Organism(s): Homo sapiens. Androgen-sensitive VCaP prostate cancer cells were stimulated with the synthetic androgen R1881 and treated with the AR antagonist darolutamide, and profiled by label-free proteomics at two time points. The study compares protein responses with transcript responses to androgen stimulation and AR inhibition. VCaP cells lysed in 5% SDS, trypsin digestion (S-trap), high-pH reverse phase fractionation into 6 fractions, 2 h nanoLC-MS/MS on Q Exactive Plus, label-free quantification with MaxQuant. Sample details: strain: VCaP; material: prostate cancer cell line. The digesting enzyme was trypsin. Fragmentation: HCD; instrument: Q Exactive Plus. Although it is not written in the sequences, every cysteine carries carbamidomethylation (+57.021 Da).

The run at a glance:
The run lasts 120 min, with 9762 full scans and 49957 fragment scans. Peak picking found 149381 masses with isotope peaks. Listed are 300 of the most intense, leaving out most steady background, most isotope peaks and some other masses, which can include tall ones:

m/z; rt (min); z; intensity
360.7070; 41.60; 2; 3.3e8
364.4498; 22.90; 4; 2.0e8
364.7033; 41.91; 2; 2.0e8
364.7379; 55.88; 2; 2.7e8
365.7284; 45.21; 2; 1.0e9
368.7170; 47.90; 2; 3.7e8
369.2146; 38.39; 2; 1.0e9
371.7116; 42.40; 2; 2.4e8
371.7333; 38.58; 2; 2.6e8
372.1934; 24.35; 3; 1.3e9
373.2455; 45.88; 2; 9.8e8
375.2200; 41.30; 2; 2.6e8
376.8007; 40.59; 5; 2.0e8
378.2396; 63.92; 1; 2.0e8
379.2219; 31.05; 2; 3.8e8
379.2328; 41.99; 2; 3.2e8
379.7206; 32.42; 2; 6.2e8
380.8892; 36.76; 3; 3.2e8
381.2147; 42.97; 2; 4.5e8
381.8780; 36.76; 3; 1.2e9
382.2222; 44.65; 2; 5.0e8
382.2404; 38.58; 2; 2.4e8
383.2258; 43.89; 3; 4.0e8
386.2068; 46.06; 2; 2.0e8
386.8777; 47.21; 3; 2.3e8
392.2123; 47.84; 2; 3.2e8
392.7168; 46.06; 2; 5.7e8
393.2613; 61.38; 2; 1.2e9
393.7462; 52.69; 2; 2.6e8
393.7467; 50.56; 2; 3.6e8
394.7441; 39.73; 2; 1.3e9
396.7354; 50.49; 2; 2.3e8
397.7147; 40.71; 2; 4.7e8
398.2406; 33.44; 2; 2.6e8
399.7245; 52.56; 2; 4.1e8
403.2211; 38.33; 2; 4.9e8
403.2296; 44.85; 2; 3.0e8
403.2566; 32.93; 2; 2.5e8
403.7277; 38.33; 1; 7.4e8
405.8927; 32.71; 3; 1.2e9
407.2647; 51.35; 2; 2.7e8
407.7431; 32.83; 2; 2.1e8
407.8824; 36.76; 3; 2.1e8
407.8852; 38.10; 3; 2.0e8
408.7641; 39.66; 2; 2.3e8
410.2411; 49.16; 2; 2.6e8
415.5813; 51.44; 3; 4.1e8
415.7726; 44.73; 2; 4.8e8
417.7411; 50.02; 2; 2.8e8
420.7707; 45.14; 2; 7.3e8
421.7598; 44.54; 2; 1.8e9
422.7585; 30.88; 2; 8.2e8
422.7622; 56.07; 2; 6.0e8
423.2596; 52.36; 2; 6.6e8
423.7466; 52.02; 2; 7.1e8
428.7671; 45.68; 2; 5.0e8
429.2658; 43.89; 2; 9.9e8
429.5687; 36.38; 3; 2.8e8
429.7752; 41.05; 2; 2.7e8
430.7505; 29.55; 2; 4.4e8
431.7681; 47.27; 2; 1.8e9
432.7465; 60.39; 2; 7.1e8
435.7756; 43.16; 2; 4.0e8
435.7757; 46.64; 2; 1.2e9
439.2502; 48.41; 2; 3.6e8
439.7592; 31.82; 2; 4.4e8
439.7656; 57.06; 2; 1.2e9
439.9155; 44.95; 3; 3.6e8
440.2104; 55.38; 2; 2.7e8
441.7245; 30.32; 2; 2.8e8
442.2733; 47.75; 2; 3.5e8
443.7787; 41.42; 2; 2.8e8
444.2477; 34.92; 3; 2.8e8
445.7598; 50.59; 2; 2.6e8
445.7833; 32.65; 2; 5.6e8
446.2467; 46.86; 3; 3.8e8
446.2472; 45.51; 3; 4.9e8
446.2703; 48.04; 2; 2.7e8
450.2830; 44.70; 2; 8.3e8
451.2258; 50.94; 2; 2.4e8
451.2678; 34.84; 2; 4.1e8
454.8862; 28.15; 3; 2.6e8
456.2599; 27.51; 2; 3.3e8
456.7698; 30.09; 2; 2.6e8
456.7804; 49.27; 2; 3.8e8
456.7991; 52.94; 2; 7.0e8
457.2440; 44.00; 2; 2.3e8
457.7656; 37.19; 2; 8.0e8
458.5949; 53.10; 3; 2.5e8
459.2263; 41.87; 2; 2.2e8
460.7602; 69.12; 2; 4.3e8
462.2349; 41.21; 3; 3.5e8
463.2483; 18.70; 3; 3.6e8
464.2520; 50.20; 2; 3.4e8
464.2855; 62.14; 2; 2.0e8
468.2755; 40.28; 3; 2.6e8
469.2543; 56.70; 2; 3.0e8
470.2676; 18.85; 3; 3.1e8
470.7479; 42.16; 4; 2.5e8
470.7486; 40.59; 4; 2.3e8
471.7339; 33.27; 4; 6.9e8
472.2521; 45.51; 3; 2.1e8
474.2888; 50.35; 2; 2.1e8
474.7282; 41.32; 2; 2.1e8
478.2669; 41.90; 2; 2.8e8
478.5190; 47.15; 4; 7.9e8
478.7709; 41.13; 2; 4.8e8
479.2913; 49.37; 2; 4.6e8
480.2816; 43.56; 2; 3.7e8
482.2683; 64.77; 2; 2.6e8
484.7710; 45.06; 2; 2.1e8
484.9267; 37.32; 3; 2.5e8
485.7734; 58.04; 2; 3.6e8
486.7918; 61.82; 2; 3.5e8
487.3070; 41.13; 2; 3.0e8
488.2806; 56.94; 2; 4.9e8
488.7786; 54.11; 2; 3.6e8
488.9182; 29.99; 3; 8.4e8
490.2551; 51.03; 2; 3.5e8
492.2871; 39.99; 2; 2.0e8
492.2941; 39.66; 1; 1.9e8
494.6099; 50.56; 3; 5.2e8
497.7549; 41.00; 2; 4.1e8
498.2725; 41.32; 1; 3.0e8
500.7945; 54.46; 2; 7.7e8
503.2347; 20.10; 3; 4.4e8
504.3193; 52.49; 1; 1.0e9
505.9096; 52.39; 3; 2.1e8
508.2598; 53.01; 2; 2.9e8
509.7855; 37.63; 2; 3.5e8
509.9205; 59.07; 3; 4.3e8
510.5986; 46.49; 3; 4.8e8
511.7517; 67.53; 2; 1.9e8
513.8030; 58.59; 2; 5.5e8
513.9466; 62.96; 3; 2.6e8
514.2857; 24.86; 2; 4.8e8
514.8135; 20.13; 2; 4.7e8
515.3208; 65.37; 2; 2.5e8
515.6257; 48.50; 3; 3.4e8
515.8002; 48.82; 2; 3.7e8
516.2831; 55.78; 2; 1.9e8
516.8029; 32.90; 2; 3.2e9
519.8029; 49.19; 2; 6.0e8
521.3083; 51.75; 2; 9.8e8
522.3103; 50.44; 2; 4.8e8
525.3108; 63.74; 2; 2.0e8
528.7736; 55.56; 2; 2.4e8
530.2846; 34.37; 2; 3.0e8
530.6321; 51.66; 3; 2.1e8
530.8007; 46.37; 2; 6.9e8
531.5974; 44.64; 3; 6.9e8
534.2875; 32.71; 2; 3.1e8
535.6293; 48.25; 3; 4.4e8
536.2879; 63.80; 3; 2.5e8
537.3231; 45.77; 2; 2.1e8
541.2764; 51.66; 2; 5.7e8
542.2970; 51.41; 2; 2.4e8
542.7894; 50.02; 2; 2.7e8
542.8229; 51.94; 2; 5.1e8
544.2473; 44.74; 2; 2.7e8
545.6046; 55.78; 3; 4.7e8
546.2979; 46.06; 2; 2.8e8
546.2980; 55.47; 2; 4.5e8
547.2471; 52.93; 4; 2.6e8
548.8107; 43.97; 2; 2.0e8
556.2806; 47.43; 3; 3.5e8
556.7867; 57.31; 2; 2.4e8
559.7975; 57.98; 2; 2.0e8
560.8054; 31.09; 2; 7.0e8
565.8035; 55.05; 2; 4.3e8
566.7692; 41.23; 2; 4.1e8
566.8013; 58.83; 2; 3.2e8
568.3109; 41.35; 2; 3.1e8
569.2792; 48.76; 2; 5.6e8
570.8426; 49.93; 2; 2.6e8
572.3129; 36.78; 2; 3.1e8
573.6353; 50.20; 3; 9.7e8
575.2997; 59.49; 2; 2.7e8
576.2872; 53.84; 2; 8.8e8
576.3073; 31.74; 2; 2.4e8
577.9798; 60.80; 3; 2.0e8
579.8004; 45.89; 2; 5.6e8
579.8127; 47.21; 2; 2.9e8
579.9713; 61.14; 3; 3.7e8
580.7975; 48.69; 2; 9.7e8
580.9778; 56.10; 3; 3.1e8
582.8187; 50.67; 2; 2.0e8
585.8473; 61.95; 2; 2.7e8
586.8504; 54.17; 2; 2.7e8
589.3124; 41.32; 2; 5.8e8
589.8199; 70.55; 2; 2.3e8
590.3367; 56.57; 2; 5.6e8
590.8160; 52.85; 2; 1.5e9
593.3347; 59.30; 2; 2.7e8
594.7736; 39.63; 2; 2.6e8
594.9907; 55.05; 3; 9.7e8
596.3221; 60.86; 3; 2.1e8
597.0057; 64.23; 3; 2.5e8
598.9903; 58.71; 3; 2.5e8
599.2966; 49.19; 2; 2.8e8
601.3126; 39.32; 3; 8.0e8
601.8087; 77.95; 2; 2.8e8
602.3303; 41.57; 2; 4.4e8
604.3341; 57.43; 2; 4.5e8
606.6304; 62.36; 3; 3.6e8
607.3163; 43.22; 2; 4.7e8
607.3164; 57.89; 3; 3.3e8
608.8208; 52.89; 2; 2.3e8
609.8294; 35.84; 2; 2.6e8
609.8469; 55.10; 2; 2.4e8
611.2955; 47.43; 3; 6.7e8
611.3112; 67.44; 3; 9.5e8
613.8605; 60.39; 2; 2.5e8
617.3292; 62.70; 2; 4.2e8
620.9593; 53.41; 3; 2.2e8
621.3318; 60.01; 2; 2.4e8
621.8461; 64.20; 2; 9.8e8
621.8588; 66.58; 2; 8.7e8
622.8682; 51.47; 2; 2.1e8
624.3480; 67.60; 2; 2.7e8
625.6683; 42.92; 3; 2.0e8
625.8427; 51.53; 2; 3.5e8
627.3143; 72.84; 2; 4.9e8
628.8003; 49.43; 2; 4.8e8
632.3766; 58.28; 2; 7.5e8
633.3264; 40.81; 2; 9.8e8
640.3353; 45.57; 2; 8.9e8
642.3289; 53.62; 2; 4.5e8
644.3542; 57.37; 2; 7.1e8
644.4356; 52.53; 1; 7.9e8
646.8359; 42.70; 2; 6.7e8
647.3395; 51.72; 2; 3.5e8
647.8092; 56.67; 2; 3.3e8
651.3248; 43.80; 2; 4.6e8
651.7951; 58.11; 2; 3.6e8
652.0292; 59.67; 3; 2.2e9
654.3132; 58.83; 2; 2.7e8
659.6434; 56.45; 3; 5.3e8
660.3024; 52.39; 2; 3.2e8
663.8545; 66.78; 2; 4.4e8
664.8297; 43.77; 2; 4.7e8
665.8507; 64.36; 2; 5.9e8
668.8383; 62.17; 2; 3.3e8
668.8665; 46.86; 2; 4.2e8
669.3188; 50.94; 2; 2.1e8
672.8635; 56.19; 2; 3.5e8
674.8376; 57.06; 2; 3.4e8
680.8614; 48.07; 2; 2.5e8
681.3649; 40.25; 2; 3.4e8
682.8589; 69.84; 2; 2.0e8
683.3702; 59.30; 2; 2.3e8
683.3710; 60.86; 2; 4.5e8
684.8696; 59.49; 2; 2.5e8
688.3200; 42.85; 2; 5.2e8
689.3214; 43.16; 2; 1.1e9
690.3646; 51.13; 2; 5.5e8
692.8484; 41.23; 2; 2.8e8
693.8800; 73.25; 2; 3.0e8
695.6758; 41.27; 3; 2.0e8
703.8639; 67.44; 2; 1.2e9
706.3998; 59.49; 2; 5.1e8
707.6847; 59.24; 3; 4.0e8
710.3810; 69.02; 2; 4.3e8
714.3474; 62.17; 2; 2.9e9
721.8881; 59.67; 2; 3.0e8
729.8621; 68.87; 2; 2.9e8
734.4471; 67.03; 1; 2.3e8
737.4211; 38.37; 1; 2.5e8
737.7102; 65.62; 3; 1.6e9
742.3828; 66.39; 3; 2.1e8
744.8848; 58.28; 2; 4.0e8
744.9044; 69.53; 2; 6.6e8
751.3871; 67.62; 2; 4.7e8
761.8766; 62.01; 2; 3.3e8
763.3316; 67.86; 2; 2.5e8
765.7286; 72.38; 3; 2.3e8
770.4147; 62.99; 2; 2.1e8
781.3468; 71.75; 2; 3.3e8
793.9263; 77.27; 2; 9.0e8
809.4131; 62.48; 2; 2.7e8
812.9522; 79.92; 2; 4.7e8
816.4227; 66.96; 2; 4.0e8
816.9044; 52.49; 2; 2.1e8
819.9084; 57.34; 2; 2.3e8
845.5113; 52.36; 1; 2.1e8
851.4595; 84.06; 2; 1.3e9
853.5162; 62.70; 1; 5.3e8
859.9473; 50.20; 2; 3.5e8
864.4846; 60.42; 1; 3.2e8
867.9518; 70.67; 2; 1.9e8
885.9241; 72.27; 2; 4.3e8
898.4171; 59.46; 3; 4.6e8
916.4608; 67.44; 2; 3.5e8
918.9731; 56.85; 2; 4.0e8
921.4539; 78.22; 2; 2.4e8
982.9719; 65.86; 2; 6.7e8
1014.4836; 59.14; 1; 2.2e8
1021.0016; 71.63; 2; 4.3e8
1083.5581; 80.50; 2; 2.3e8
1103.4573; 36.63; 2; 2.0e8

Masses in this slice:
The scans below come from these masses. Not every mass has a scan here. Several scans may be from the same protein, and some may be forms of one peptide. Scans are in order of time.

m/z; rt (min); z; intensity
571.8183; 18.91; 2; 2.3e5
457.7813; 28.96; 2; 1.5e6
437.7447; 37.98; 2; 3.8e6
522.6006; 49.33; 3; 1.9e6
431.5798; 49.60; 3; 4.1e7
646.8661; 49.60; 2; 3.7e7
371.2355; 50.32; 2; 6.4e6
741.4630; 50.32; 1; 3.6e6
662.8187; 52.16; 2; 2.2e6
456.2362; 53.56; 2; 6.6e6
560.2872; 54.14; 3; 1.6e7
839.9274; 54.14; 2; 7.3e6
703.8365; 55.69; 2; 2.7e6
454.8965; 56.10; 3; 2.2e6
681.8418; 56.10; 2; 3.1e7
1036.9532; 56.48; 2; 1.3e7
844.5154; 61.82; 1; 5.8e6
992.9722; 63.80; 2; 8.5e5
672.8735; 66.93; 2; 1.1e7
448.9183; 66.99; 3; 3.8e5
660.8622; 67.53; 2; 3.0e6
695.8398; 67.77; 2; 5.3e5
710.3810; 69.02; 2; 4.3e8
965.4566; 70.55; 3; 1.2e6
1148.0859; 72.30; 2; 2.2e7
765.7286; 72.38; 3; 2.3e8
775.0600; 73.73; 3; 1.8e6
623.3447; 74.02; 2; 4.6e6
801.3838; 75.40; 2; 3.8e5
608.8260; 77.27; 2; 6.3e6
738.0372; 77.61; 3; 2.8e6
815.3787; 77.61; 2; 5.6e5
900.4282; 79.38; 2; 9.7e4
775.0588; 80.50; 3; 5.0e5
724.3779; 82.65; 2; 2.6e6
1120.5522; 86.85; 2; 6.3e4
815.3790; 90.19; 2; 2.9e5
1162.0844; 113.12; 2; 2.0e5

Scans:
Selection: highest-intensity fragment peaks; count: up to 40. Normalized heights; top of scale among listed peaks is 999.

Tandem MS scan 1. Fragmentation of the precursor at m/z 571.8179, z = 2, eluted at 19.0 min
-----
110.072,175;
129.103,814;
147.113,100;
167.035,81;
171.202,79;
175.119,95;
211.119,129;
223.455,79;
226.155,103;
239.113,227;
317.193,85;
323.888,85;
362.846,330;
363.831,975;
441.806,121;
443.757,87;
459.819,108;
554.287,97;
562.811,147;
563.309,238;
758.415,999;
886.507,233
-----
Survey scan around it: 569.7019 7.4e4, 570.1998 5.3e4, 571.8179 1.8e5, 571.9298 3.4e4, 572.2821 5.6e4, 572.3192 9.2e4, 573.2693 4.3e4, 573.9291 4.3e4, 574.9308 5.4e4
Candidate peptides: no confident match

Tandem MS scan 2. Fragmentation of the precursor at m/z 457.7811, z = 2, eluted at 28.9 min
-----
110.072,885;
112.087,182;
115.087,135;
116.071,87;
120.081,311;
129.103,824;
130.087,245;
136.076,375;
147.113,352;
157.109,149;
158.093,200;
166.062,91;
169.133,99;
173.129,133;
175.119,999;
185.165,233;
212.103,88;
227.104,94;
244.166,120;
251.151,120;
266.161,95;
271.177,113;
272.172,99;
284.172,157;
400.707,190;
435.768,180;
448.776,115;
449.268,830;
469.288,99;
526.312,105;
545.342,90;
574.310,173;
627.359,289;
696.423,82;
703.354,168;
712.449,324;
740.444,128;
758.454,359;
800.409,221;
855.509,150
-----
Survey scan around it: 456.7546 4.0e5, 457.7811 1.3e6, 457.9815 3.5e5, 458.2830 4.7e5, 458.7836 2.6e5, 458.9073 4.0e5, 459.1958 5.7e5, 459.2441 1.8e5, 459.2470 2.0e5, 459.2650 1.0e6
Candidate peptides:
1. RGGVVGTLR - confident
Fragment annotation: 175.119 y1, 545.342 y5, 758.454 y8, 469.288 b5, 526.312 b6, 627.359 b7, 740.444 b8, 157.109 y1-18, 158.093 y1-17, 271.177 y2-17, 712.449 a8, 448.776 precursor-18^2, 449.268 precursor-17^2, 112.087 imm R-17

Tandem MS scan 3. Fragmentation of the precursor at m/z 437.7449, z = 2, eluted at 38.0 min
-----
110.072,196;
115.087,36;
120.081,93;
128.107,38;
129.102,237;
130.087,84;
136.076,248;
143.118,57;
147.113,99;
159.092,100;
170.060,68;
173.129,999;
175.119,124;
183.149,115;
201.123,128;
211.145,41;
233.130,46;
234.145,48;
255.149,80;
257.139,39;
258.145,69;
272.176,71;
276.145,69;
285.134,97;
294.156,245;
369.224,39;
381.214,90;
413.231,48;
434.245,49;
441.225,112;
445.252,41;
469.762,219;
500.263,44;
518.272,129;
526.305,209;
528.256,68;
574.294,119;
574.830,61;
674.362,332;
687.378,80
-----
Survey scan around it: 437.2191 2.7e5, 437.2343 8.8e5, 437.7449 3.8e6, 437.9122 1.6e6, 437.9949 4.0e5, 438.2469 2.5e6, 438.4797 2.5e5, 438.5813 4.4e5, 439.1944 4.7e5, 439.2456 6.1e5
Candidate peptides:
1. SLGVHFSK - confident
Fragment annotation: 147.113 y1, 234.145 y2, 381.214 y3, 518.272 y4, 674.362 y6, 201.123 b2, 258.145 b3, 129.102 y1-18, 130.087 y1-17, 500.263 y4-18, 173.129 a2, 257.139 internal HF-28, 285.134 internal HF, 294.156 internal GVH, 441.225 internal GVHF, 110.072 imm H, 120.081 imm F

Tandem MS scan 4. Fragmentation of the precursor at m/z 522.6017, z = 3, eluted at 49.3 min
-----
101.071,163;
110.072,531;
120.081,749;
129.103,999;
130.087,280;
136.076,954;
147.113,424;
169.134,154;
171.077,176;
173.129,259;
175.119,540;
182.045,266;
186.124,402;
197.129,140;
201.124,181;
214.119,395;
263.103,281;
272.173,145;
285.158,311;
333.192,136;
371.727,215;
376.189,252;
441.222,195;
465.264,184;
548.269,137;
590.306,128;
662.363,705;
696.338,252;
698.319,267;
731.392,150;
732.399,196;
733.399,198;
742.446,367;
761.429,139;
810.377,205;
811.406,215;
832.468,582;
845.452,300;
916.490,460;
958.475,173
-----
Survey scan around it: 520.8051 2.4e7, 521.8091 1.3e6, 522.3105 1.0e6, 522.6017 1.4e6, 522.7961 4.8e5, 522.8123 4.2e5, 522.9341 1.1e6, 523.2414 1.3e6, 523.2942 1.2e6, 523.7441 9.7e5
Candidate peptides:
1. QTLQHFLEQHER - confident
Fragment annotation: 175.119 y1, 441.222 y3, 698.319 y5, 811.406 y6, 958.475 y7, 548.269 y8^2, 696.338 b11^2, 590.306 b5-18, 101.071 a1, 110.072 imm H, 120.081 imm F

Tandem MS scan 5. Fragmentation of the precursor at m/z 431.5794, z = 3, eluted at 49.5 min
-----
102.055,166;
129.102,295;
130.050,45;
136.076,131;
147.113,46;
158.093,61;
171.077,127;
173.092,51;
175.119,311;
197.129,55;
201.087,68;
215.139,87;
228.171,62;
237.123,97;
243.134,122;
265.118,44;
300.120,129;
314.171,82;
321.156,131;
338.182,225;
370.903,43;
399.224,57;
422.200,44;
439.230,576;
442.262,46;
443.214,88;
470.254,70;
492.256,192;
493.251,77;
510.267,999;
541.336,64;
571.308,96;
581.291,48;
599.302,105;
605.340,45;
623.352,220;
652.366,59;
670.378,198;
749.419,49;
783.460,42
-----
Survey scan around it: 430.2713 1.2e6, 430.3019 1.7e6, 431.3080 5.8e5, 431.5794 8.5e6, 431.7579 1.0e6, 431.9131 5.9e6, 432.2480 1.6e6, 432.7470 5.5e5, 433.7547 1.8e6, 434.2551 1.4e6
Candidate peptides:
1. VKLEAEIATYR - confident
Fragment annotation: 175.119 y1, 338.182 y2, 439.230 y3, 510.267 y4, 623.352 y5, 228.171 b2, 541.336 b5, 670.378 b6, 783.460 b7, 158.093 y1-17, 321.156 y2-17, 422.200 y3-17, 492.256 y4-18, 605.340 y5-18, 652.366 b6-18, 173.092 internal AT, 201.087 internal EA, 215.139 internal LE-28, 237.123 internal TY-28, 243.134 internal LE, 265.118 internal TY, 314.171 internal LEA, 443.214 internal LEAE, 102.055 imm E, 136.076 imm Y

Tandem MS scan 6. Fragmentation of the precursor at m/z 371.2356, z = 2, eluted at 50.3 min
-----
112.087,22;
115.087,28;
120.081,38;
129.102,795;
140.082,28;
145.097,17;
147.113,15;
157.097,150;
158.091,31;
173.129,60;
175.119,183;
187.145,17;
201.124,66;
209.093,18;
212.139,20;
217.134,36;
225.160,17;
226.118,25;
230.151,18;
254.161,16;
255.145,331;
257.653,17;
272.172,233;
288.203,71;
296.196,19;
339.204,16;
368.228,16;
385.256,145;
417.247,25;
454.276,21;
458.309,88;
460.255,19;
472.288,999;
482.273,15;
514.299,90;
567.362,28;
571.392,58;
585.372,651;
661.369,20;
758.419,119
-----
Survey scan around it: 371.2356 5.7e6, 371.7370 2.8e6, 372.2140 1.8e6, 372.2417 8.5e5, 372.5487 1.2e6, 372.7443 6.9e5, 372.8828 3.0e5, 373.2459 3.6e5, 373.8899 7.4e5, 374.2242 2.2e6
Candidate peptides:
1. GVISIPR - probable
Fragment annotation: 175.119 y1, 272.172 y2, 385.256 y3, 472.288 y4, 585.372 y5, 157.097 b2, 158.091 y1-17, 254.161 y2-18, 255.145 y2-17, 368.228 y3-17, 454.276 y4-18, 567.362 y5-18, 339.204 b4-18, 129.102 a2, 173.129 internal IS-28, 201.124 internal IS, 112.087 imm R-17
Likely also present: LDKPFPELR (3+, m/z 372.21): 288.203 y2, 417.247 y3, 514.299 y4, 661.369 y5, 758.419 y6

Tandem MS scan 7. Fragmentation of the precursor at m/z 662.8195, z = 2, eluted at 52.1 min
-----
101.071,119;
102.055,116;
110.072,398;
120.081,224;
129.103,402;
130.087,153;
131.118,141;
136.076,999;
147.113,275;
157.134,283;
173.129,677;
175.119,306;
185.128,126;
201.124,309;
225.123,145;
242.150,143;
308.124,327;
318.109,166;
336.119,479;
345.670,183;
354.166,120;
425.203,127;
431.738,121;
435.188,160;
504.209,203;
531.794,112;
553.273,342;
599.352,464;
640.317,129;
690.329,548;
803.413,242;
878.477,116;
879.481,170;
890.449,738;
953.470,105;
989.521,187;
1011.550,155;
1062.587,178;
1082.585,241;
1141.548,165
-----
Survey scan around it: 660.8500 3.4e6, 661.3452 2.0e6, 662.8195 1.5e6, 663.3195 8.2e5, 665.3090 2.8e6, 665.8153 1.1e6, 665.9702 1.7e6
Candidate peptides:
1. (-17.03)-QLEALM(+15.99)AEHQR - probable
Fragment annotation: 175.119 y1, 640.317 y5, 225.123 b2, 354.166 b3, 425.203 b4, 953.470 y8-18, 101.071 imm Q, 102.055 imm E, 110.072 imm H

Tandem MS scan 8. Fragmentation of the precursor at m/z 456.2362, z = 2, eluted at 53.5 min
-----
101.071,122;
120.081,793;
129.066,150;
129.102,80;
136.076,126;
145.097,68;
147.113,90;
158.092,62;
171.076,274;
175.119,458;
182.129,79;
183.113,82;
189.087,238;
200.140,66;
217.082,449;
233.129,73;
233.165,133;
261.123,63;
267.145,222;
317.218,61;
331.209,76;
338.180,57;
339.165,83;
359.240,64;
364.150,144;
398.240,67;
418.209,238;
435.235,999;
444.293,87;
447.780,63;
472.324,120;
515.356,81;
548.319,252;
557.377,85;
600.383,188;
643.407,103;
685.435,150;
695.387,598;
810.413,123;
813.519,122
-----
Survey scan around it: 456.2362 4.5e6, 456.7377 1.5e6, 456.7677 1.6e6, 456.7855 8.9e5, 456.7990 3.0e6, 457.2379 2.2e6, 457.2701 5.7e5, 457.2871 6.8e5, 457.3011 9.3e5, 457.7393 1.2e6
Candidate peptides:
1. TDFIPYR - confident
Fragment annotation: 175.119 y1, 338.180 y2, 435.235 y3, 548.319 y4, 695.387 y5, 810.413 y6, 217.082 b2, 364.150 b3, 158.092 y1-17, 418.209 y3-17, 189.087 a2, 233.129 internal PY-28, 261.123 internal PY, 120.081 imm F, 136.076 imm Y
Likely also present: VGLQVVAVK (2+, m/z 456.80): 147.113 y1, 317.218 y3, 398.240 b4, 515.356 y5, 813.519 y8

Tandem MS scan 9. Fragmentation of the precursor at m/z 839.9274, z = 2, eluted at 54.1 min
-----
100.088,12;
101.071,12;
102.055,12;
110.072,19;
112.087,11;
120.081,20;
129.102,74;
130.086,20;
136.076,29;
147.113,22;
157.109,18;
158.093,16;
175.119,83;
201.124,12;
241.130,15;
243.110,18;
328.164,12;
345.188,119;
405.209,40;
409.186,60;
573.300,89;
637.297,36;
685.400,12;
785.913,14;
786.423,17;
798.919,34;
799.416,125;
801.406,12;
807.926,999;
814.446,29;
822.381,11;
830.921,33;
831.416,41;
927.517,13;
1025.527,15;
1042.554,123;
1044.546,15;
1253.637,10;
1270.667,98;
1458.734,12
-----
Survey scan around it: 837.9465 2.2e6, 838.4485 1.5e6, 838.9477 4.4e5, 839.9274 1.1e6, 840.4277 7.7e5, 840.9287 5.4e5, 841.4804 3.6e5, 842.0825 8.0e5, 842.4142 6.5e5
Candidate peptides:
1. RTVQSLEIDLDSM(+15.99)R - probable
Fragment annotation: 175.119 y1, 409.186 y3, 637.297 y5, 685.400 b6, 814.446 b7, 927.517 b8, 1042.554 b9, 1270.667 b11, 157.109 y1-18, 158.093 y1-17, 345.188 y3-64, 573.300 y5-64, 801.406 y7-64, 241.130 b2-17, 1025.527 b9-17, 1253.637 b11-17, 807.926 precursor-64^2, 830.921 precursor-18^2, 831.416 precursor-17^2, 101.071 imm Q, 102.055 imm E, 112.087 imm R-17

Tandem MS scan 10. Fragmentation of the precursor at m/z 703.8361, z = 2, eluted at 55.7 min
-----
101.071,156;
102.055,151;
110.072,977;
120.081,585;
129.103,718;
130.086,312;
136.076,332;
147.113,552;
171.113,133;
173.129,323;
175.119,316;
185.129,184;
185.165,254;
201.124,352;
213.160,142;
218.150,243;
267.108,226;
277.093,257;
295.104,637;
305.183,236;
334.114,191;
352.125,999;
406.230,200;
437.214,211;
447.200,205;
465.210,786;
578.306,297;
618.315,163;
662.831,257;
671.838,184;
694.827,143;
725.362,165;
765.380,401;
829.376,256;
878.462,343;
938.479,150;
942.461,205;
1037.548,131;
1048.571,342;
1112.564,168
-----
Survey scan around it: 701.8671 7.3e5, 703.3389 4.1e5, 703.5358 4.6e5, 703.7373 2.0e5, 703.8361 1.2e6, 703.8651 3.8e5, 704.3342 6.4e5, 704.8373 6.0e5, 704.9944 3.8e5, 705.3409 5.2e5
Candidate peptides:
1. (+27.99)-EHGLIFM(+15.99)ETSAK - probable
Fragment annotation: 147.113 y1, 218.150 y2, 305.183 y3, 406.230 y4, 829.376 y7, 942.461 y8, 1112.564 y10, 295.104 b2, 352.125 b3, 465.210 b4, 725.362 b6, 129.103 y1-18, 130.086 y1-17, 201.124 y2-17, 765.380 y7-64, 878.462 y8-64, 1048.571 y10-64, 277.093 b2-18, 334.114 b3-18, 447.200 b4-18, 267.108 a2, 437.214 a4, 671.838 precursor-64^2, 694.827 precursor-18^2, 171.113 internal GL, 102.055 imm E, 110.072 imm H, 120.081 imm F

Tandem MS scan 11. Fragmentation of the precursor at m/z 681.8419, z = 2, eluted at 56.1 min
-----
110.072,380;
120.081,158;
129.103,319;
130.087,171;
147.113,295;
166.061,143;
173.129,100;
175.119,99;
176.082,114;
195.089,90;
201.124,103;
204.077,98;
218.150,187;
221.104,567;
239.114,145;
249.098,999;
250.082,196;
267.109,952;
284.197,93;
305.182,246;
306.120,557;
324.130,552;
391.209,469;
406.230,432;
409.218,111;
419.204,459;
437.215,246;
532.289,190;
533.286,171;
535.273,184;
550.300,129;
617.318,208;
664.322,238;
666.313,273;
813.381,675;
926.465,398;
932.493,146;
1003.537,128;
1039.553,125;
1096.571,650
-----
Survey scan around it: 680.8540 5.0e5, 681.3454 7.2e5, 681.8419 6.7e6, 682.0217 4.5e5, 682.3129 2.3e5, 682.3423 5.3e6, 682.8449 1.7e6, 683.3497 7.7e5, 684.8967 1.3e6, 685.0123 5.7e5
Against scan 10, this peptide measures about 43.99 Da lighter. Recurring here: that scan's y1, y2, y3 and y4.
Candidate peptides:
1. EHGLIFMETSAK - confident
Fragment annotation: 147.113 y1, 218.150 y2, 305.182 y3, 406.230 y4, 535.273 y5, 666.313 y6, 813.381 y7, 926.465 y8, 1039.553 y9, 1096.571 y10, 617.318 y11^2, 267.109 b2, 324.130 b3, 437.215 b4, 550.300 b5, 129.103 y1-18, 130.087 y1-17, 201.124 y2-17, 249.098 b2-18, 306.120 b3-18, 419.204 b4-18, 532.289 b5-18, 239.114 a2, 409.218 a4, 195.089 internal HG, 284.197 internal GLI, 110.072 imm H, 120.081 imm F

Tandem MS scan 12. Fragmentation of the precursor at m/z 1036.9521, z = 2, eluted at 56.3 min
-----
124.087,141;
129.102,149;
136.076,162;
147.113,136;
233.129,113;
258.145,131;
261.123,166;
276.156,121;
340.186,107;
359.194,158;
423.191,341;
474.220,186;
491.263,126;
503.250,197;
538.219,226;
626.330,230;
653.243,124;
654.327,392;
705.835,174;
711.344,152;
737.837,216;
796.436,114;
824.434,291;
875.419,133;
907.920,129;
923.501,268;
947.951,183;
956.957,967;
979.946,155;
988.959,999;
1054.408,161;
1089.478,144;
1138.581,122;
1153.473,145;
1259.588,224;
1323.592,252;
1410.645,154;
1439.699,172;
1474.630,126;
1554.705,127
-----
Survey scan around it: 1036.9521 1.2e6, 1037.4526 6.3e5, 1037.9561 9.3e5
Candidate peptides: none found

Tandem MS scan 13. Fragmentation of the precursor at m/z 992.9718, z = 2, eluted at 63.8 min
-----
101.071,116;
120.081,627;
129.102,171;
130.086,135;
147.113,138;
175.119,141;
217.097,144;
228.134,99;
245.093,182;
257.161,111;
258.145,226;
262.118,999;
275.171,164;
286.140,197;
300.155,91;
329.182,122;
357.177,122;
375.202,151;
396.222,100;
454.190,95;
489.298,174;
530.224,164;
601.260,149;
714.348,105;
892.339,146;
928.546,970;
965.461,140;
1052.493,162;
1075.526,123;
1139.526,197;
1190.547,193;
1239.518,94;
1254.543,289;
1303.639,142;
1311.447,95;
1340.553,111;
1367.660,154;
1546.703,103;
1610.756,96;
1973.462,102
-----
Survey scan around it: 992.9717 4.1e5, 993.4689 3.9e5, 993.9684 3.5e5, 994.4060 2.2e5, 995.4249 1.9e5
Candidate peptides:
1. FNLGDALDSSNSM(+15.99)QTIQK - confident
Fragment annotation: 147.113 y1, 275.171 y2, 489.298 y4, 965.461 y8, 1052.493 y9, 1139.526 y10, 1254.543 y11, 1367.660 y12, 1610.756 y15, 262.118 b2, 375.202 b3, 129.102 y1-18, 130.086 y1-17, 257.161 y2-18, 258.145 y2-17, 1303.639 y12-64, 245.093 b2-17, 530.224 b5-17, 601.260 b6-17, 714.348 b7-17, 228.134 internal NL, 286.140 internal LGD, 300.155 internal DAL, 357.177 internal LGDA, 101.071 imm Q, 120.081 imm F

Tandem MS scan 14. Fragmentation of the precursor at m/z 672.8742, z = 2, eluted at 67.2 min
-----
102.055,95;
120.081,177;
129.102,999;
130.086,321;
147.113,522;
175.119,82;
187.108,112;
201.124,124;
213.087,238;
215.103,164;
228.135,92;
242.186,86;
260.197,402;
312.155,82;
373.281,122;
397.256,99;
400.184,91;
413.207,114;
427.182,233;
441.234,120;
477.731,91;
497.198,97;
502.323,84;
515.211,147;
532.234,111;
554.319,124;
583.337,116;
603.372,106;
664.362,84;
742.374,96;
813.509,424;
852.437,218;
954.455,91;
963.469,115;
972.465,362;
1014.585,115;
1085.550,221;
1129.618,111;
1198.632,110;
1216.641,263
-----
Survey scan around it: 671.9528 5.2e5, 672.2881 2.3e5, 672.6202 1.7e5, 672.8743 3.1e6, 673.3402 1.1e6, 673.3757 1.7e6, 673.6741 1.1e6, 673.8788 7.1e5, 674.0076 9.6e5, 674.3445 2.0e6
Candidate peptides:
1. KSDSNPLTEILK - confident
Fragment annotation: 147.113 y1, 260.197 y2, 373.281 y3, 502.323 y4, 603.372 y5, 813.509 y7, 1014.585 y9, 1129.618 y10, 1216.641 y11, 532.234 b5, 742.374 b7, 972.465 b9, 1085.550 b10, 1198.632 b11, 129.102 y1-18, 130.086 y1-17, 242.186 y2-18, 400.184 b4-18, 515.211 b5-17, 413.207 b8-18^2, 954.455 b9-18, 477.731 b9-18^2, 664.362 precursor-17^2, 441.234 internal PLTE, 554.319 internal PLTEI, 102.055 imm E

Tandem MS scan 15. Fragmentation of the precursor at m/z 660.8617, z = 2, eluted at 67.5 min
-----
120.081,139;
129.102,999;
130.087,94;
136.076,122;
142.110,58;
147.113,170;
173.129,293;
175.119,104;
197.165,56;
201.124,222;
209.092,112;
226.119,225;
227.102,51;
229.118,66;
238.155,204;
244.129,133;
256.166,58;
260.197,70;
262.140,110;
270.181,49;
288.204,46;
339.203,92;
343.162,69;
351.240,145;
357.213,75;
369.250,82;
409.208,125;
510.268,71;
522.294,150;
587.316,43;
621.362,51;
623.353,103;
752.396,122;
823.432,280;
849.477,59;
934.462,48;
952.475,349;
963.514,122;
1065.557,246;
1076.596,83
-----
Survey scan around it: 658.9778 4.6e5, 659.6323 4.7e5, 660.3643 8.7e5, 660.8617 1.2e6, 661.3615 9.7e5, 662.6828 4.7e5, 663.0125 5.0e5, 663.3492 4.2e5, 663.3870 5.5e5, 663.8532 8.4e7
Relative to scan 5, this peptide measures about 27.99 Da heavier. Recurring here: scan 5's y1, y4 and y5. Moved by the same mass: scan 5's b2 to 256.166.
Candidate peptides:
1. (+27.99)-VKLEAEIATYR - probable
Fragment annotation: 175.119 y1, 510.268 y4, 623.353 y5, 752.396 y6, 823.432 y7, 952.475 y8, 1065.557 y9, 256.166 b2, 369.250 b3, 934.462 y8-18, 238.155 b2-18, 351.240 b3-18, 136.076 imm Y

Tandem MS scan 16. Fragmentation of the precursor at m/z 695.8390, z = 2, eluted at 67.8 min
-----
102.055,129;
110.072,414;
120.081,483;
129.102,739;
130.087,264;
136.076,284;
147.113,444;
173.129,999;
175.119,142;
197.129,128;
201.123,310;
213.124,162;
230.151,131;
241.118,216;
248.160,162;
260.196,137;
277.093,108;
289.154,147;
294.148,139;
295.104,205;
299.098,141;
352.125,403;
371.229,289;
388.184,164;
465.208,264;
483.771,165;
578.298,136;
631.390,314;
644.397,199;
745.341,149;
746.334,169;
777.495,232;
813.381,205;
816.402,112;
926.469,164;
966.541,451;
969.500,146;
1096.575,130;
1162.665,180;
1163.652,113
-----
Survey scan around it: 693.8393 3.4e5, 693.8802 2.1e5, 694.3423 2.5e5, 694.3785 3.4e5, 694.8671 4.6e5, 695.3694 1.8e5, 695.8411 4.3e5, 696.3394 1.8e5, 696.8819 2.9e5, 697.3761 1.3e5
Candidate peptides:
1. (+27.99)-EHGLIFMETSAK - unlikely
Fragment annotation: 147.113 y1, 813.381 y7, 926.469 y8, 1096.575 y10, 295.104 b2, 352.125 b3, 465.208 b4, 578.298 b5, 129.102 y1-18, 130.087 y1-17, 201.123 y2-17, 277.093 b2-18, 102.055 imm E, 110.072 imm H, 120.081 imm F

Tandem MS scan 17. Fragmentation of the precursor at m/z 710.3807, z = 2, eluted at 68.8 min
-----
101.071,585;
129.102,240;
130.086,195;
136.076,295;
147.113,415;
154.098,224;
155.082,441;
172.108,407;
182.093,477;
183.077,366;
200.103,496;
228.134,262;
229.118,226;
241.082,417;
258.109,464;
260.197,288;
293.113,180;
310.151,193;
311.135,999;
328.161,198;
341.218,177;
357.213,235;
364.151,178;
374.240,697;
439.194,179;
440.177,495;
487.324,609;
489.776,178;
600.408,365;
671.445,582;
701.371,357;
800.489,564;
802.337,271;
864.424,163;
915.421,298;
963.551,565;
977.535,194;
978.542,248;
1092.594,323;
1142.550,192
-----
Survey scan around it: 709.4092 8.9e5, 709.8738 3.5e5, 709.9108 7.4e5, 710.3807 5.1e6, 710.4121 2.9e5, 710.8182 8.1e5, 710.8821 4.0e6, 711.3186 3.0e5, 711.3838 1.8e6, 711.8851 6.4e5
Candidate peptides:
1. QAQEYEALLNIK - confident
Fragment annotation: 147.113 y1, 260.197 y2, 374.240 y3, 487.324 y4, 600.408 y5, 671.445 y6, 800.489 y7, 963.551 y8, 1092.594 y9, 200.103 b2, 328.161 b3, 129.102 y1-18, 130.086 y1-17, 357.213 y3-17, 182.093 b2-18, 183.077 b2-17, 310.151 b3-18, 311.135 b3-17, 439.194 b4-18, 440.177 b4-17, 802.337 b7-18, 915.421 b8-18, 1142.550 b10-18, 101.071 a1, 172.108 a2, 701.371 precursor-18^2, 228.134 internal LN, 258.109 internal QE, 293.113 internal EY, 341.218 internal LLN, 364.151 internal YEA, 136.076 imm Y

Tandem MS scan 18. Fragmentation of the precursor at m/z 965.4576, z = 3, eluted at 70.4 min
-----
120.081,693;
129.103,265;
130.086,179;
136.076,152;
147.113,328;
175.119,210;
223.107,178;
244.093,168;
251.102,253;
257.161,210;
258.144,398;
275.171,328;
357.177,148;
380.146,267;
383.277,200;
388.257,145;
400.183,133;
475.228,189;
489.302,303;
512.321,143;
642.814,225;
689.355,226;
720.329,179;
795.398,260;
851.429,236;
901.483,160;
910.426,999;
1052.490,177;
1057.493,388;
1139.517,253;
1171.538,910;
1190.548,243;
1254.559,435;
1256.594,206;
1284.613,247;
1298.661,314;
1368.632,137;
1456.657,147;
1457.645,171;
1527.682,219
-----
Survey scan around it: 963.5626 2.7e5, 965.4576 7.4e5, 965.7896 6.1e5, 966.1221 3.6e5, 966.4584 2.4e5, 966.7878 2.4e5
Against scan 13, the neutral mass is about 909.42 Da heavier. Recurring here: scan 13's y1, y2, y4, y9 and y11. Shifted by that mass: scan 13's b2 to 1171.538 (b10 here), b3 to 1284.613 (b11 here).
Candidate peptides:
1. RLLED(-18.01)GEDFNLGDALDSSNSM(+15.99)QTIQK - likely
2. RLLEDGE(-18.01)DFNLGDALDSSNSM(+15.99)QTIQK - unlikely
The site of the modification is ambiguous.
Fragment annotation (first sequence): 147.113 y1, 275.171 y2, 388.257 y3, 489.302 y4, 851.429 y7, 1052.490 y9, 1254.559 y11, 383.277 b3, 512.321 b4, 795.398 b7, 910.426 b8, 1057.493 b9, 1171.538 b10, 1284.613 b11, 642.814 b11^2, 1456.657 b13, 129.103 y1-18, 130.086 y1-17, 257.161 y2-18, 258.144 y2-17, 720.329 b13-17^2, 244.093 internal GDA, 357.177 internal LGDA, 400.183 internal NLGD, 120.081 imm F

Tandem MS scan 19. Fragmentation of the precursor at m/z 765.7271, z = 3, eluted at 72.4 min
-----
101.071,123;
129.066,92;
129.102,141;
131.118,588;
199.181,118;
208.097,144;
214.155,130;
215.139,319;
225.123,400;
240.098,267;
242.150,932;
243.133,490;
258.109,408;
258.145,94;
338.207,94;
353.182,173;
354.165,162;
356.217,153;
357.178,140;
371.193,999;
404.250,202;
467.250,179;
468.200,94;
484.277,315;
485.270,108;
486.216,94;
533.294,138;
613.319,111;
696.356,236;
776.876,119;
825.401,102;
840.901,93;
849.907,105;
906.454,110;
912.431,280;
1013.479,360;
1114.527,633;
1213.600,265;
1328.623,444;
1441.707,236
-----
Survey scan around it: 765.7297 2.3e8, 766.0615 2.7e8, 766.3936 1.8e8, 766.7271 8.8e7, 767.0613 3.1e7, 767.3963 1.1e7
Candidate peptides:
1. IQEIIEQLDVTTSEYEKEK - confident
Fragment annotation: 404.250 y3, 533.294 y4, 696.356 y5, 825.401 y6, 912.431 y7, 1013.479 y8, 1114.527 y9, 1213.600 y10, 1328.623 y11, 1441.707 y12, 849.907 y14^2, 906.454 y15^2, 242.150 b2, 371.193 b3, 484.277 b4, 129.102 y1-18, 258.145 y2-18, 776.876 y13-17^2, 840.901 y14-18^2, 225.123 b2-17, 353.182 b3-18, 354.165 b3-17, 467.250 b4-17, 214.155 a2, 215.139 internal EI-28, 240.098 internal QE-18, 243.133 internal EI, 258.109 internal QE, 338.207 internal EII-18, 356.217 internal EII, 357.178 internal QLD, 486.216 internal EQLD, 101.071 imm Q

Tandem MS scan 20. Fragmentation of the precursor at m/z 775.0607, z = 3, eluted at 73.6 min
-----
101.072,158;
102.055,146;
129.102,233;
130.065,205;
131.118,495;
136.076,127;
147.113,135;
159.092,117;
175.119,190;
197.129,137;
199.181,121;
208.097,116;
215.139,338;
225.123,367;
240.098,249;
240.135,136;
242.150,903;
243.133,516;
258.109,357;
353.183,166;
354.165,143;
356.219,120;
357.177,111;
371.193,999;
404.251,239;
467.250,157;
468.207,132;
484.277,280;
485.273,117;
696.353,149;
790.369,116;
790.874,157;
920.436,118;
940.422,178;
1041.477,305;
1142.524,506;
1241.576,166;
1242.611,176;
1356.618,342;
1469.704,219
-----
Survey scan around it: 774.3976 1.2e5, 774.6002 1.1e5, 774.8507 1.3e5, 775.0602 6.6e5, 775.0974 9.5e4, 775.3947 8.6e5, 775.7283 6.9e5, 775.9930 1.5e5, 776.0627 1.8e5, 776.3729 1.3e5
Relative to scan 19, the neutral mass is about 28.00 Da heavier. The peaks in common include scan 19's b2, b3, b4, y3 and y5. Shifted by that mass: that scan's y7 to 940.422, y8 to 1041.477, y9 to 1142.524, y10 to 1241.576, y11 to 1356.618.
Candidate peptides:
1. IQEIIEQLDVTTS(+27.99)EYEKEK - probable
Fragment annotation: 147.113 y1, 404.251 y3, 696.353 y5, 940.422 y7, 1041.477 y8, 1142.524 y9, 1241.576 y10, 1356.618 y11, 1469.704 y12, 920.436 y15^2, 242.150 b2, 371.193 b3, 484.277 b4, 129.102 y1-18, 790.369 y13-18^2, 790.874 y13-17^2, 225.123 b2-17, 353.183 b3-18, 354.165 b3-17, 467.250 b4-17, 215.139 internal EI-28, 240.098 internal QE-18, 243.133 internal EI, 258.109 internal QE, 356.219 internal EII, 357.177 internal QLD, 101.072 imm Q, 102.055 imm E, 136.076 imm Y

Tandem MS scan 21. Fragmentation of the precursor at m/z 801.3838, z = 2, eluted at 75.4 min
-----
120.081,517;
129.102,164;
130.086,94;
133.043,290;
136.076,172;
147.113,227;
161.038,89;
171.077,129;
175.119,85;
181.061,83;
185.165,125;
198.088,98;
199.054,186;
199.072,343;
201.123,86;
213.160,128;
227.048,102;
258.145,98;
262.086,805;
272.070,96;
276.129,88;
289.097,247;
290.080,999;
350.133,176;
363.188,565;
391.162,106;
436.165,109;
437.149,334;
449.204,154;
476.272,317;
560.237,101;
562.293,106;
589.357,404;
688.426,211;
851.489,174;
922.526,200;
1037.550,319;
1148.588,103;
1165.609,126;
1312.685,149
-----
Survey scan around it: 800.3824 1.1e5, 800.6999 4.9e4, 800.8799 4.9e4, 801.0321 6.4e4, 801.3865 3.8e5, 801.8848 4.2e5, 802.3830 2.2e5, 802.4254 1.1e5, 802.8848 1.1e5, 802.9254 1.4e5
Candidate peptides:
1. CEFQDAYVLLSEK - confident
Fragment annotation: 147.113 y1, 363.188 y3, 476.272 y4, 589.357 y5, 688.426 y6, 851.489 y7, 922.526 y8, 1037.550 y9, 1165.609 y10, 1312.685 y11, 290.080 b2, 437.149 b3, 129.102 y1-18, 130.086 y1-17, 258.145 y2-18, 1148.588 y10-17, 272.070 b2-18, 133.043 a1, 262.086 a2, 185.165 internal VL-28, 201.123 internal LS, 213.160 internal VL, 350.133 internal DAY, 391.162 internal FQD, 449.204 internal DAYV, 120.081 imm F, 136.076 imm Y

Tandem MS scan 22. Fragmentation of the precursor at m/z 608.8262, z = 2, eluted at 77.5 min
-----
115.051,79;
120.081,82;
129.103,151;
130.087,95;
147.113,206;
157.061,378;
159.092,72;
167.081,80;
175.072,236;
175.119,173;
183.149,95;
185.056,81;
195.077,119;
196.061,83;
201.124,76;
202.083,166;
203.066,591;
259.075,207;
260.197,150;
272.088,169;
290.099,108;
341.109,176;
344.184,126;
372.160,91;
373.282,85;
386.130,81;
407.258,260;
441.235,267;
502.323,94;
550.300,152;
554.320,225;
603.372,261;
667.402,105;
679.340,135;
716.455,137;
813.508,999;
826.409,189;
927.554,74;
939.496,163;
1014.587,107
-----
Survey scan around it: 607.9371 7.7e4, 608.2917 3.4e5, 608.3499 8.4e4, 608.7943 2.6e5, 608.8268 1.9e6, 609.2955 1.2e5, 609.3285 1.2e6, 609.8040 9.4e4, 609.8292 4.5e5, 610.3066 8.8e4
Compared with scan 14, this peptide measures about 128.10 Da lighter. Recurring here: scan 14's y1, y2, y3, y4, y5, y7 and y9.
Candidate peptides:
1. SDSNPLTEILK - confident
Fragment annotation: 147.113 y1, 260.197 y2, 373.282 y3, 502.323 y4, 603.372 y5, 716.455 y6, 813.508 y7, 407.258 y7^2, 927.554 y8, 1014.587 y9, 203.066 b2, 290.099 b3, 129.103 y1-18, 130.087 y1-17, 185.056 b2-18, 272.088 b3-18, 386.130 b4-18, 175.072 a2, 202.083 internal SN, 344.184 internal LTE, 441.235 internal PLTE, 554.320 internal PLTEI, 667.402 internal PLTEIL
Likely also present: EM(+15.99)LFEFIDR (2+, m/z 608.29): 175.119 y1, 550.300 y4, 679.340 y5, 826.409 y6, 939.496 y7

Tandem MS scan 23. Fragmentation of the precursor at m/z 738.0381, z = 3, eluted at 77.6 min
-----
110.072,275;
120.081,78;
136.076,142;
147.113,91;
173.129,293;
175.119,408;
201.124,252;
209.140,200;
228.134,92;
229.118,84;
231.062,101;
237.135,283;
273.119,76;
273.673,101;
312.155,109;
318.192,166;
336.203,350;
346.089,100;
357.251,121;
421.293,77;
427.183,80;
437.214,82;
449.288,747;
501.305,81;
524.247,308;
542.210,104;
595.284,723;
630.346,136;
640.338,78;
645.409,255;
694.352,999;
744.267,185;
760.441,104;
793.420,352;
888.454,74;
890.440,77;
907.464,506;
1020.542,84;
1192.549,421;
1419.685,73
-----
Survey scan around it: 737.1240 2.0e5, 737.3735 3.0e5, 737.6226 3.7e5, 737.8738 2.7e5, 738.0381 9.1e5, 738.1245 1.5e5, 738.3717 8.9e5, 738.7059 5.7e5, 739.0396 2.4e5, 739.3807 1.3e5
Candidate peptides:
1. HVVLPVDDDSDLNVVASFDR - confident
Fragment annotation: 175.119 y1, 437.214 y3, 524.247 y4, 595.284 y5, 694.352 y6, 793.420 y7, 907.464 y8, 1020.542 y9, 237.135 b2, 336.203 b3, 449.288 b4, 273.673 b5^2, 645.409 b6, 760.441 b7, 1192.549 b11, 1419.685 b13, 273.119 y2-17, 890.440 y8-17, 318.192 b3-18, 209.140 a2, 421.293 a4, 201.124 internal DL-28, 228.134 internal LN, 229.118 internal DL, 231.062 internal DD, 312.155 internal PVD, 346.089 internal DDD, 427.183 internal PVDD, 542.210 internal PVDDD, 110.072 imm H, 120.081 imm F

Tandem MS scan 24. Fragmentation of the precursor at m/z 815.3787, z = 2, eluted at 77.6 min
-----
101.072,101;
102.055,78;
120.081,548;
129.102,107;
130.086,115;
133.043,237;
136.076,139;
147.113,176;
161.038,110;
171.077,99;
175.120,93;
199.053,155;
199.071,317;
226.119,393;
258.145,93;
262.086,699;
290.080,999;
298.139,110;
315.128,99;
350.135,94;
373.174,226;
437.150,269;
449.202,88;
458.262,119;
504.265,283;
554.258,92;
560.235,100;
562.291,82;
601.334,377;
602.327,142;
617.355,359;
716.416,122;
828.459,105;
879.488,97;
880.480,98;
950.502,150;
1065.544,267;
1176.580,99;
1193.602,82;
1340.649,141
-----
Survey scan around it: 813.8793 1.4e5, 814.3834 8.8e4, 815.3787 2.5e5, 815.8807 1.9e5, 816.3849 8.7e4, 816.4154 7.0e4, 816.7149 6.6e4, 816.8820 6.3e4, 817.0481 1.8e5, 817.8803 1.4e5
Against scan 21, this peptide measures about 27.99 Da heavier. Shared peaks include scan 21's b2, b3 and y1. Moved by the same mass: scan 21's y4 to 504.265, y5 to 617.355, y6 to 716.416, y7 to 879.488, y8 to 950.502.
Candidate peptides:
1. CEFQDAYVLLS(+27.99)EK - probable
Fragment annotation: 147.113 y1, 504.265 y4, 617.355 y5, 716.416 y6, 879.488 y7, 950.502 y8, 1065.544 y9, 1193.602 y10, 1340.649 y11, 290.080 b2, 437.150 b3, 129.102 y1-18, 130.086 y1-17, 258.145 y2-18, 373.174 y3-18, 1176.580 y10-17, 133.043 a1, 262.086 a2, 315.128 internal QDA, 350.135 internal DAY, 449.202 internal DAYV, 101.072 imm Q, 102.055 imm E, 120.081 imm F, 136.076 imm Y

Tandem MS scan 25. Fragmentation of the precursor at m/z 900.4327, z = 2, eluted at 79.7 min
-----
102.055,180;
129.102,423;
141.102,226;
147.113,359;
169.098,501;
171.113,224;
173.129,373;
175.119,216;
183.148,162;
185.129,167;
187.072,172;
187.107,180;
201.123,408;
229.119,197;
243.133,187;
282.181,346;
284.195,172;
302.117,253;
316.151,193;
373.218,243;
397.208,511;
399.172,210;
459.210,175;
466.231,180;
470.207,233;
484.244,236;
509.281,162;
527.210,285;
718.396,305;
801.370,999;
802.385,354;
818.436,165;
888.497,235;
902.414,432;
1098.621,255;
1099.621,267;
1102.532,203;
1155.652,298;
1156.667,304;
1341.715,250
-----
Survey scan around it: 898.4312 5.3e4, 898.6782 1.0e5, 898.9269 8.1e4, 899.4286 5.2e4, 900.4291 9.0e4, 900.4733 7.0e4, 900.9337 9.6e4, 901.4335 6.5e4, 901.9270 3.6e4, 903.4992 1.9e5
Candidate peptides:
1. (+27.99)-CIPALDSLTPANEDQK - possible
Fragment annotation: 147.113 y1, 801.370 y7, 902.414 y8, 1102.532 y10, 302.117 b2, 399.172 b3, 470.207 b4, 129.102 y1-18, 282.181 internal IPA, 316.151 internal LDS, 397.208 internal PALD, 484.244 internal PALDS, 527.210 internal PANED, 102.055 imm E

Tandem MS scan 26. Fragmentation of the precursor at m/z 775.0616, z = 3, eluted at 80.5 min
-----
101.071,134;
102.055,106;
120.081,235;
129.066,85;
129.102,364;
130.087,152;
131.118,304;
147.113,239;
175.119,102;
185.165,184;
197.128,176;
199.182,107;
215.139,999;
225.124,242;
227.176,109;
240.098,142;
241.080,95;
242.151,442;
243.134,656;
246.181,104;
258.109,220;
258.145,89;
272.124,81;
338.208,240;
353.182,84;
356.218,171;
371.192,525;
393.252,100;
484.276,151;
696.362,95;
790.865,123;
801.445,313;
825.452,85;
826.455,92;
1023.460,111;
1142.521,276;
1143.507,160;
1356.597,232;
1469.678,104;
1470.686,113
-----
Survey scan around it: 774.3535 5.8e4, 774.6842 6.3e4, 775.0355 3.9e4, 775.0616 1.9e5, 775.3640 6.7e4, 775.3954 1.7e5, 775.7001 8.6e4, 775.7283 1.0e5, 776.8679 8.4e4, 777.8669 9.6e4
Candidate peptides:
1. IQEIIEQLDVTTS(+27.99)EYEKEK - unlikely
2. IQEIIEQLDVTT(+27.99)SEYEKEK - unlikely
The site of the modification is ambiguous.
Fragment annotation (first sequence): 147.113 y1, 696.362 y5, 1142.521 y9, 1356.597 y11, 1469.678 y12, 242.151 b2, 371.192 b3, 484.276 b4, 129.102 y1-18, 130.087 y1-17, 258.145 y2-18, 1023.460 y8-18, 790.865 y13-17^2, 225.124 b2-17, 353.182 b3-18, 338.208 internal EII-18, 356.218 internal EII, 101.071 imm Q, 102.055 imm E, 1470.686 y12 isotope

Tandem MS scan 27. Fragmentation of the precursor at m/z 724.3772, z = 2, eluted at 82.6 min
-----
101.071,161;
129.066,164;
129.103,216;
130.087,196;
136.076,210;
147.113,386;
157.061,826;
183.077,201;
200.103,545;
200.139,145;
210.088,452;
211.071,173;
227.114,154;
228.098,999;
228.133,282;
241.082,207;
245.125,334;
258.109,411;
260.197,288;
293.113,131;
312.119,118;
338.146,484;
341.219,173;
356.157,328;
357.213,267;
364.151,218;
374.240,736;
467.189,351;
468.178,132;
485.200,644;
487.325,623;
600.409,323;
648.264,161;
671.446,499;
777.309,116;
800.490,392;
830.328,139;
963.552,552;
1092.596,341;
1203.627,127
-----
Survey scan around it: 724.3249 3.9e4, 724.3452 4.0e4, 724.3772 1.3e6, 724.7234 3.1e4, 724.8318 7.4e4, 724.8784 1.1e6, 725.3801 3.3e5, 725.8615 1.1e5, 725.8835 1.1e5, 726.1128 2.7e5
Against scan 17, the neutral mass is about 27.99 Da heavier. Shared peaks include scan 17's y2, y3, y4, y5, y6, y7, y8 and y9. Shifted by that mass: that scan's b2 to 228.098, b3 to 356.157.
Candidate peptides:
1. (+27.99)-QAQEYEALLNIK - likely
Fragment annotation: 147.113 y1, 260.197 y2, 374.240 y3, 487.325 y4, 600.409 y5, 671.446 y6, 800.490 y7, 963.552 y8, 1092.596 y9, 157.061 b1, 228.098 b2, 356.157 b3, 485.200 b4, 648.264 b5, 777.309 b6, 129.103 y1-18, 130.087 y1-17, 357.213 y3-17, 1203.627 y10-17, 210.088 b2-18, 211.071 b2-17, 338.146 b3-18, 467.189 b4-18, 468.178 b4-17, 830.328 b7-18, 129.066 a1, 200.103 a2, 200.139 internal LN-28, 228.133 internal LN, 258.109 internal QE, 293.113 internal EY, 341.219 internal LLN, 364.151 internal YEA, 101.071 imm Q, 136.076 imm Y

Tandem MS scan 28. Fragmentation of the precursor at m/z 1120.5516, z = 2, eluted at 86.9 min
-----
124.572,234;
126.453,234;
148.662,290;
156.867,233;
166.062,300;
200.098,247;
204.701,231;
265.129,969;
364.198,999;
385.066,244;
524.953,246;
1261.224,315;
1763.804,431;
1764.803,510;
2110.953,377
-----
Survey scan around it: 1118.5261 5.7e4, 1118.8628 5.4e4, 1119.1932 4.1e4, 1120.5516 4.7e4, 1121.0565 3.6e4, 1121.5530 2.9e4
Candidate peptides:
1. (+27.99)-HVVLPVDDDSDLNVVASFDR - possible
Fragment annotation: 1763.804 y16, 166.062 b1, 265.129 b2, 364.198 b3, 1764.803 y16 isotope

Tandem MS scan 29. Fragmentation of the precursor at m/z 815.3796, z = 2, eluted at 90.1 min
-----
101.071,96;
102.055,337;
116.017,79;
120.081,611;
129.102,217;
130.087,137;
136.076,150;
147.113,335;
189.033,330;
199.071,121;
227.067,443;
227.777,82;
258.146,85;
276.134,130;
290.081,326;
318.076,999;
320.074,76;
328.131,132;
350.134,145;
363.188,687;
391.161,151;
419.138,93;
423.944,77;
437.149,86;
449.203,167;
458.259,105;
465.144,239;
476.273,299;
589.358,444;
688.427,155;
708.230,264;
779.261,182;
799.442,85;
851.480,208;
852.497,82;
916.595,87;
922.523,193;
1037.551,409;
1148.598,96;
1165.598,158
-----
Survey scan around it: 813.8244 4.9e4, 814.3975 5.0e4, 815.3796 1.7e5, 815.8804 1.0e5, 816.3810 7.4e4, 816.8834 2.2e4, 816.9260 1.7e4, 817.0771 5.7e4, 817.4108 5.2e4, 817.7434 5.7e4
Compared with scan 21, this peptide measures about 27.99 Da heavier. Recurring here: that scan's y3, y4, y5, y6, y7, y8, y9 and y10. Moved by the same mass: scan 21's b2 to 318.076, b3 to 465.144.
Candidate peptides:
1. (+27.99)-CEFQDAYVLLSEK - probable
Fragment annotation: 147.113 y1, 363.188 y3, 476.273 y4, 589.358 y5, 688.427 y6, 851.480 y7, 922.523 y8, 1037.551 y9, 1165.598 y10, 189.033 b1, 318.076 b2, 465.144 b3, 708.230 b5, 779.261 b6, 129.102 y1-18, 130.087 y1-17, 258.146 y2-18, 458.259 y4-18, 1148.598 y10-17, 290.081 a2, 437.149 a3, 276.134 internal FQ, 350.134 internal DAY, 391.161 internal FQD, 449.203 internal DAYV, 101.071 imm Q, 102.055 imm E, 120.081 imm F, 136.076 imm Y

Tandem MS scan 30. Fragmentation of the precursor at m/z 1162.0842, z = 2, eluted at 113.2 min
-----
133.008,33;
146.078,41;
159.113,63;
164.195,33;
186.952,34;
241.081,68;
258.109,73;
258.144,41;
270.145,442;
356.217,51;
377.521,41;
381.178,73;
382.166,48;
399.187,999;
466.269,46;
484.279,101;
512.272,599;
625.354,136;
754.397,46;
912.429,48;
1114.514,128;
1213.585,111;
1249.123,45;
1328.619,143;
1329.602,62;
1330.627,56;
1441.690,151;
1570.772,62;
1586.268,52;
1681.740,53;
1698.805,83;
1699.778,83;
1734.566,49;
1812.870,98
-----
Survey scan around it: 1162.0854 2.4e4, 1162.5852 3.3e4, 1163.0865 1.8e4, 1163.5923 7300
Compared with scan 19, the neutral mass is about 27.99 Da heavier. The peaks in common include that scan's y7, y9, y10, y11 and y12. Moved by the same mass: that scan's b2 to 270.145, b3 to 399.187, b4 to 512.272.
Candidate peptides:
1. (+27.99)-IQEIIEQLDVTTSEYEKEK - probable
Fragment annotation: 912.429 y7, 1114.514 y9, 1213.585 y10, 1328.619 y11, 1441.690 y12, 1698.805 y14, 270.145 b2, 399.187 b3, 512.272 b4, 625.354 b5, 754.397 b6, 258.144 y2-18, 381.178 b3-18, 484.279 a4, 258.109 internal QE, 356.217 internal EII

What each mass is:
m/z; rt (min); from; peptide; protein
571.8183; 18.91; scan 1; not assigned; -
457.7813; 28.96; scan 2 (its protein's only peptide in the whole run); RGGVVGTLR; HGH1 (rests on one peptide)
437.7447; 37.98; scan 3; SLGVHFSK; ACAP2 (or a close relative)
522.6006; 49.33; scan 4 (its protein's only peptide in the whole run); QTLQHFLEQHER; PRPF40B (rests on one peptide)
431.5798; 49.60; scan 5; VKLEAEIATYR; KRT18 (or a close relative)
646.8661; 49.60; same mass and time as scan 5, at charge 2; VKLEAEIATYR; KRT18 (or a close relative)
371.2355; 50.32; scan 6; GVISIPR; -
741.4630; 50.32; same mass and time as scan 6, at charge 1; GVISIPR; -
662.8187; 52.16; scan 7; (-17.03)-QLEALM(+15.99)AEHQR; PCM1
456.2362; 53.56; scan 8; TDFIPYR; KIF1A (or a close relative)
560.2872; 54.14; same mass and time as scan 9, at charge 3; RTVQSLEIDLDSM(+15.99)R; KRT18 (or a close relative)
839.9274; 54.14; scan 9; RTVQSLEIDLDSM(+15.99)R; KRT18 (or a close relative)
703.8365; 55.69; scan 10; (+27.99)-EHGLIFM(+15.99)ETSAK; RAB2A (or a close relative)
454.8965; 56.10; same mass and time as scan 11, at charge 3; EHGLIFMETSAK; RAB2A (or a close relative)
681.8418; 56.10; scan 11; EHGLIFMETSAK; RAB2A (or a close relative)
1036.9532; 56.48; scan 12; not assigned; -
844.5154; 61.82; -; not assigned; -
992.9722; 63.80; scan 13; FNLGDALDSSNSM(+15.99)QTIQK; KRT18 (or a close relative)
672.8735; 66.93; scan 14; KSDSNPLTEILK; RBM17
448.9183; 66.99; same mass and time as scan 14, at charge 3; KSDSNPLTEILK; RBM17
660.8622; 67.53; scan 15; (+27.99)-VKLEAEIATYR; KRT18 (or a close relative)
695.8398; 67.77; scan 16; (+27.99)-EHGLIFMETSAK (only a guess); RAB2A (or a close relative), if the peptide is right
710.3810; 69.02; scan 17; QAQEYEALLNIK; KRT18 (or a close relative)
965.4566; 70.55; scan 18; RLLED(-18.01)GEDFNLGDALDSSNSM(+15.99)QTIQK (uncertain); KRT18 (or a close relative), if the peptide is right
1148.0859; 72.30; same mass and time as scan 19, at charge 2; IQEIIEQLDVTTSEYEKEK; HSPD1
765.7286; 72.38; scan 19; IQEIIEQLDVTTSEYEKEK; HSPD1
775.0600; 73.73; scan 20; IQEIIEQLDVTTS(+27.99)EYEKEK; HSPD1
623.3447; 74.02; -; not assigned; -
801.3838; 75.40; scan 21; CEFQDAYVLLSEK; HSPD1
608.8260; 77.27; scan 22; SDSNPLTEILK; RBM17
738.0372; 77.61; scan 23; HVVLPVDDDSDLNVVASFDR; RBBP5
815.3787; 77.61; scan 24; CEFQDAYVLLS(+27.99)EK; HSPD1
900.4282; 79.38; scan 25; (+27.99)-CIPALDSLTPANEDQK (only a guess); HSPD1, if the peptide is right
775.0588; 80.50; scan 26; IQEIIEQLDVTTS(+27.99)EYEKEK (only a guess); HSPD1, if the peptide is right
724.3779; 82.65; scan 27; (+27.99)-QAQEYEALLNIK (uncertain); KRT18 (or a close relative), if the peptide is right
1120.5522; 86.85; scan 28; (+27.99)-HVVLPVDDDSDLNVVASFDR (only a guess); RBBP5, if the peptide is right
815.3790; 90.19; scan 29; (+27.99)-CEFQDAYVLLSEK; HSPD1
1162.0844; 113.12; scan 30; (+27.99)-IQEIIEQLDVTTSEYEKEK; HSPD1

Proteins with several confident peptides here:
- Scans 5, 9, 13, 15 and 17: 4 peptides of Keratin, type I cytoskeletal 18 (KRT18, P05783). These scans cover residues 301-314, 359-381 and 390-407 of its 430 residues. Scans 18 and 27 may belong here too.
- Scans 14 and 22: 2 peptides of Splicing factor 45 (RBM17, Q96I25). These scans cover residues 290-301 of its 401 residues.
- Scans 19, 20, 21, 24, 29 and 30: 2 peptides of 60 kDa heat shock protein, mitochondrial (HSPD1, P10809). These scans cover residues 237-249 and 371-389 of its 573 residues. Scans 25 and 26 may belong here too.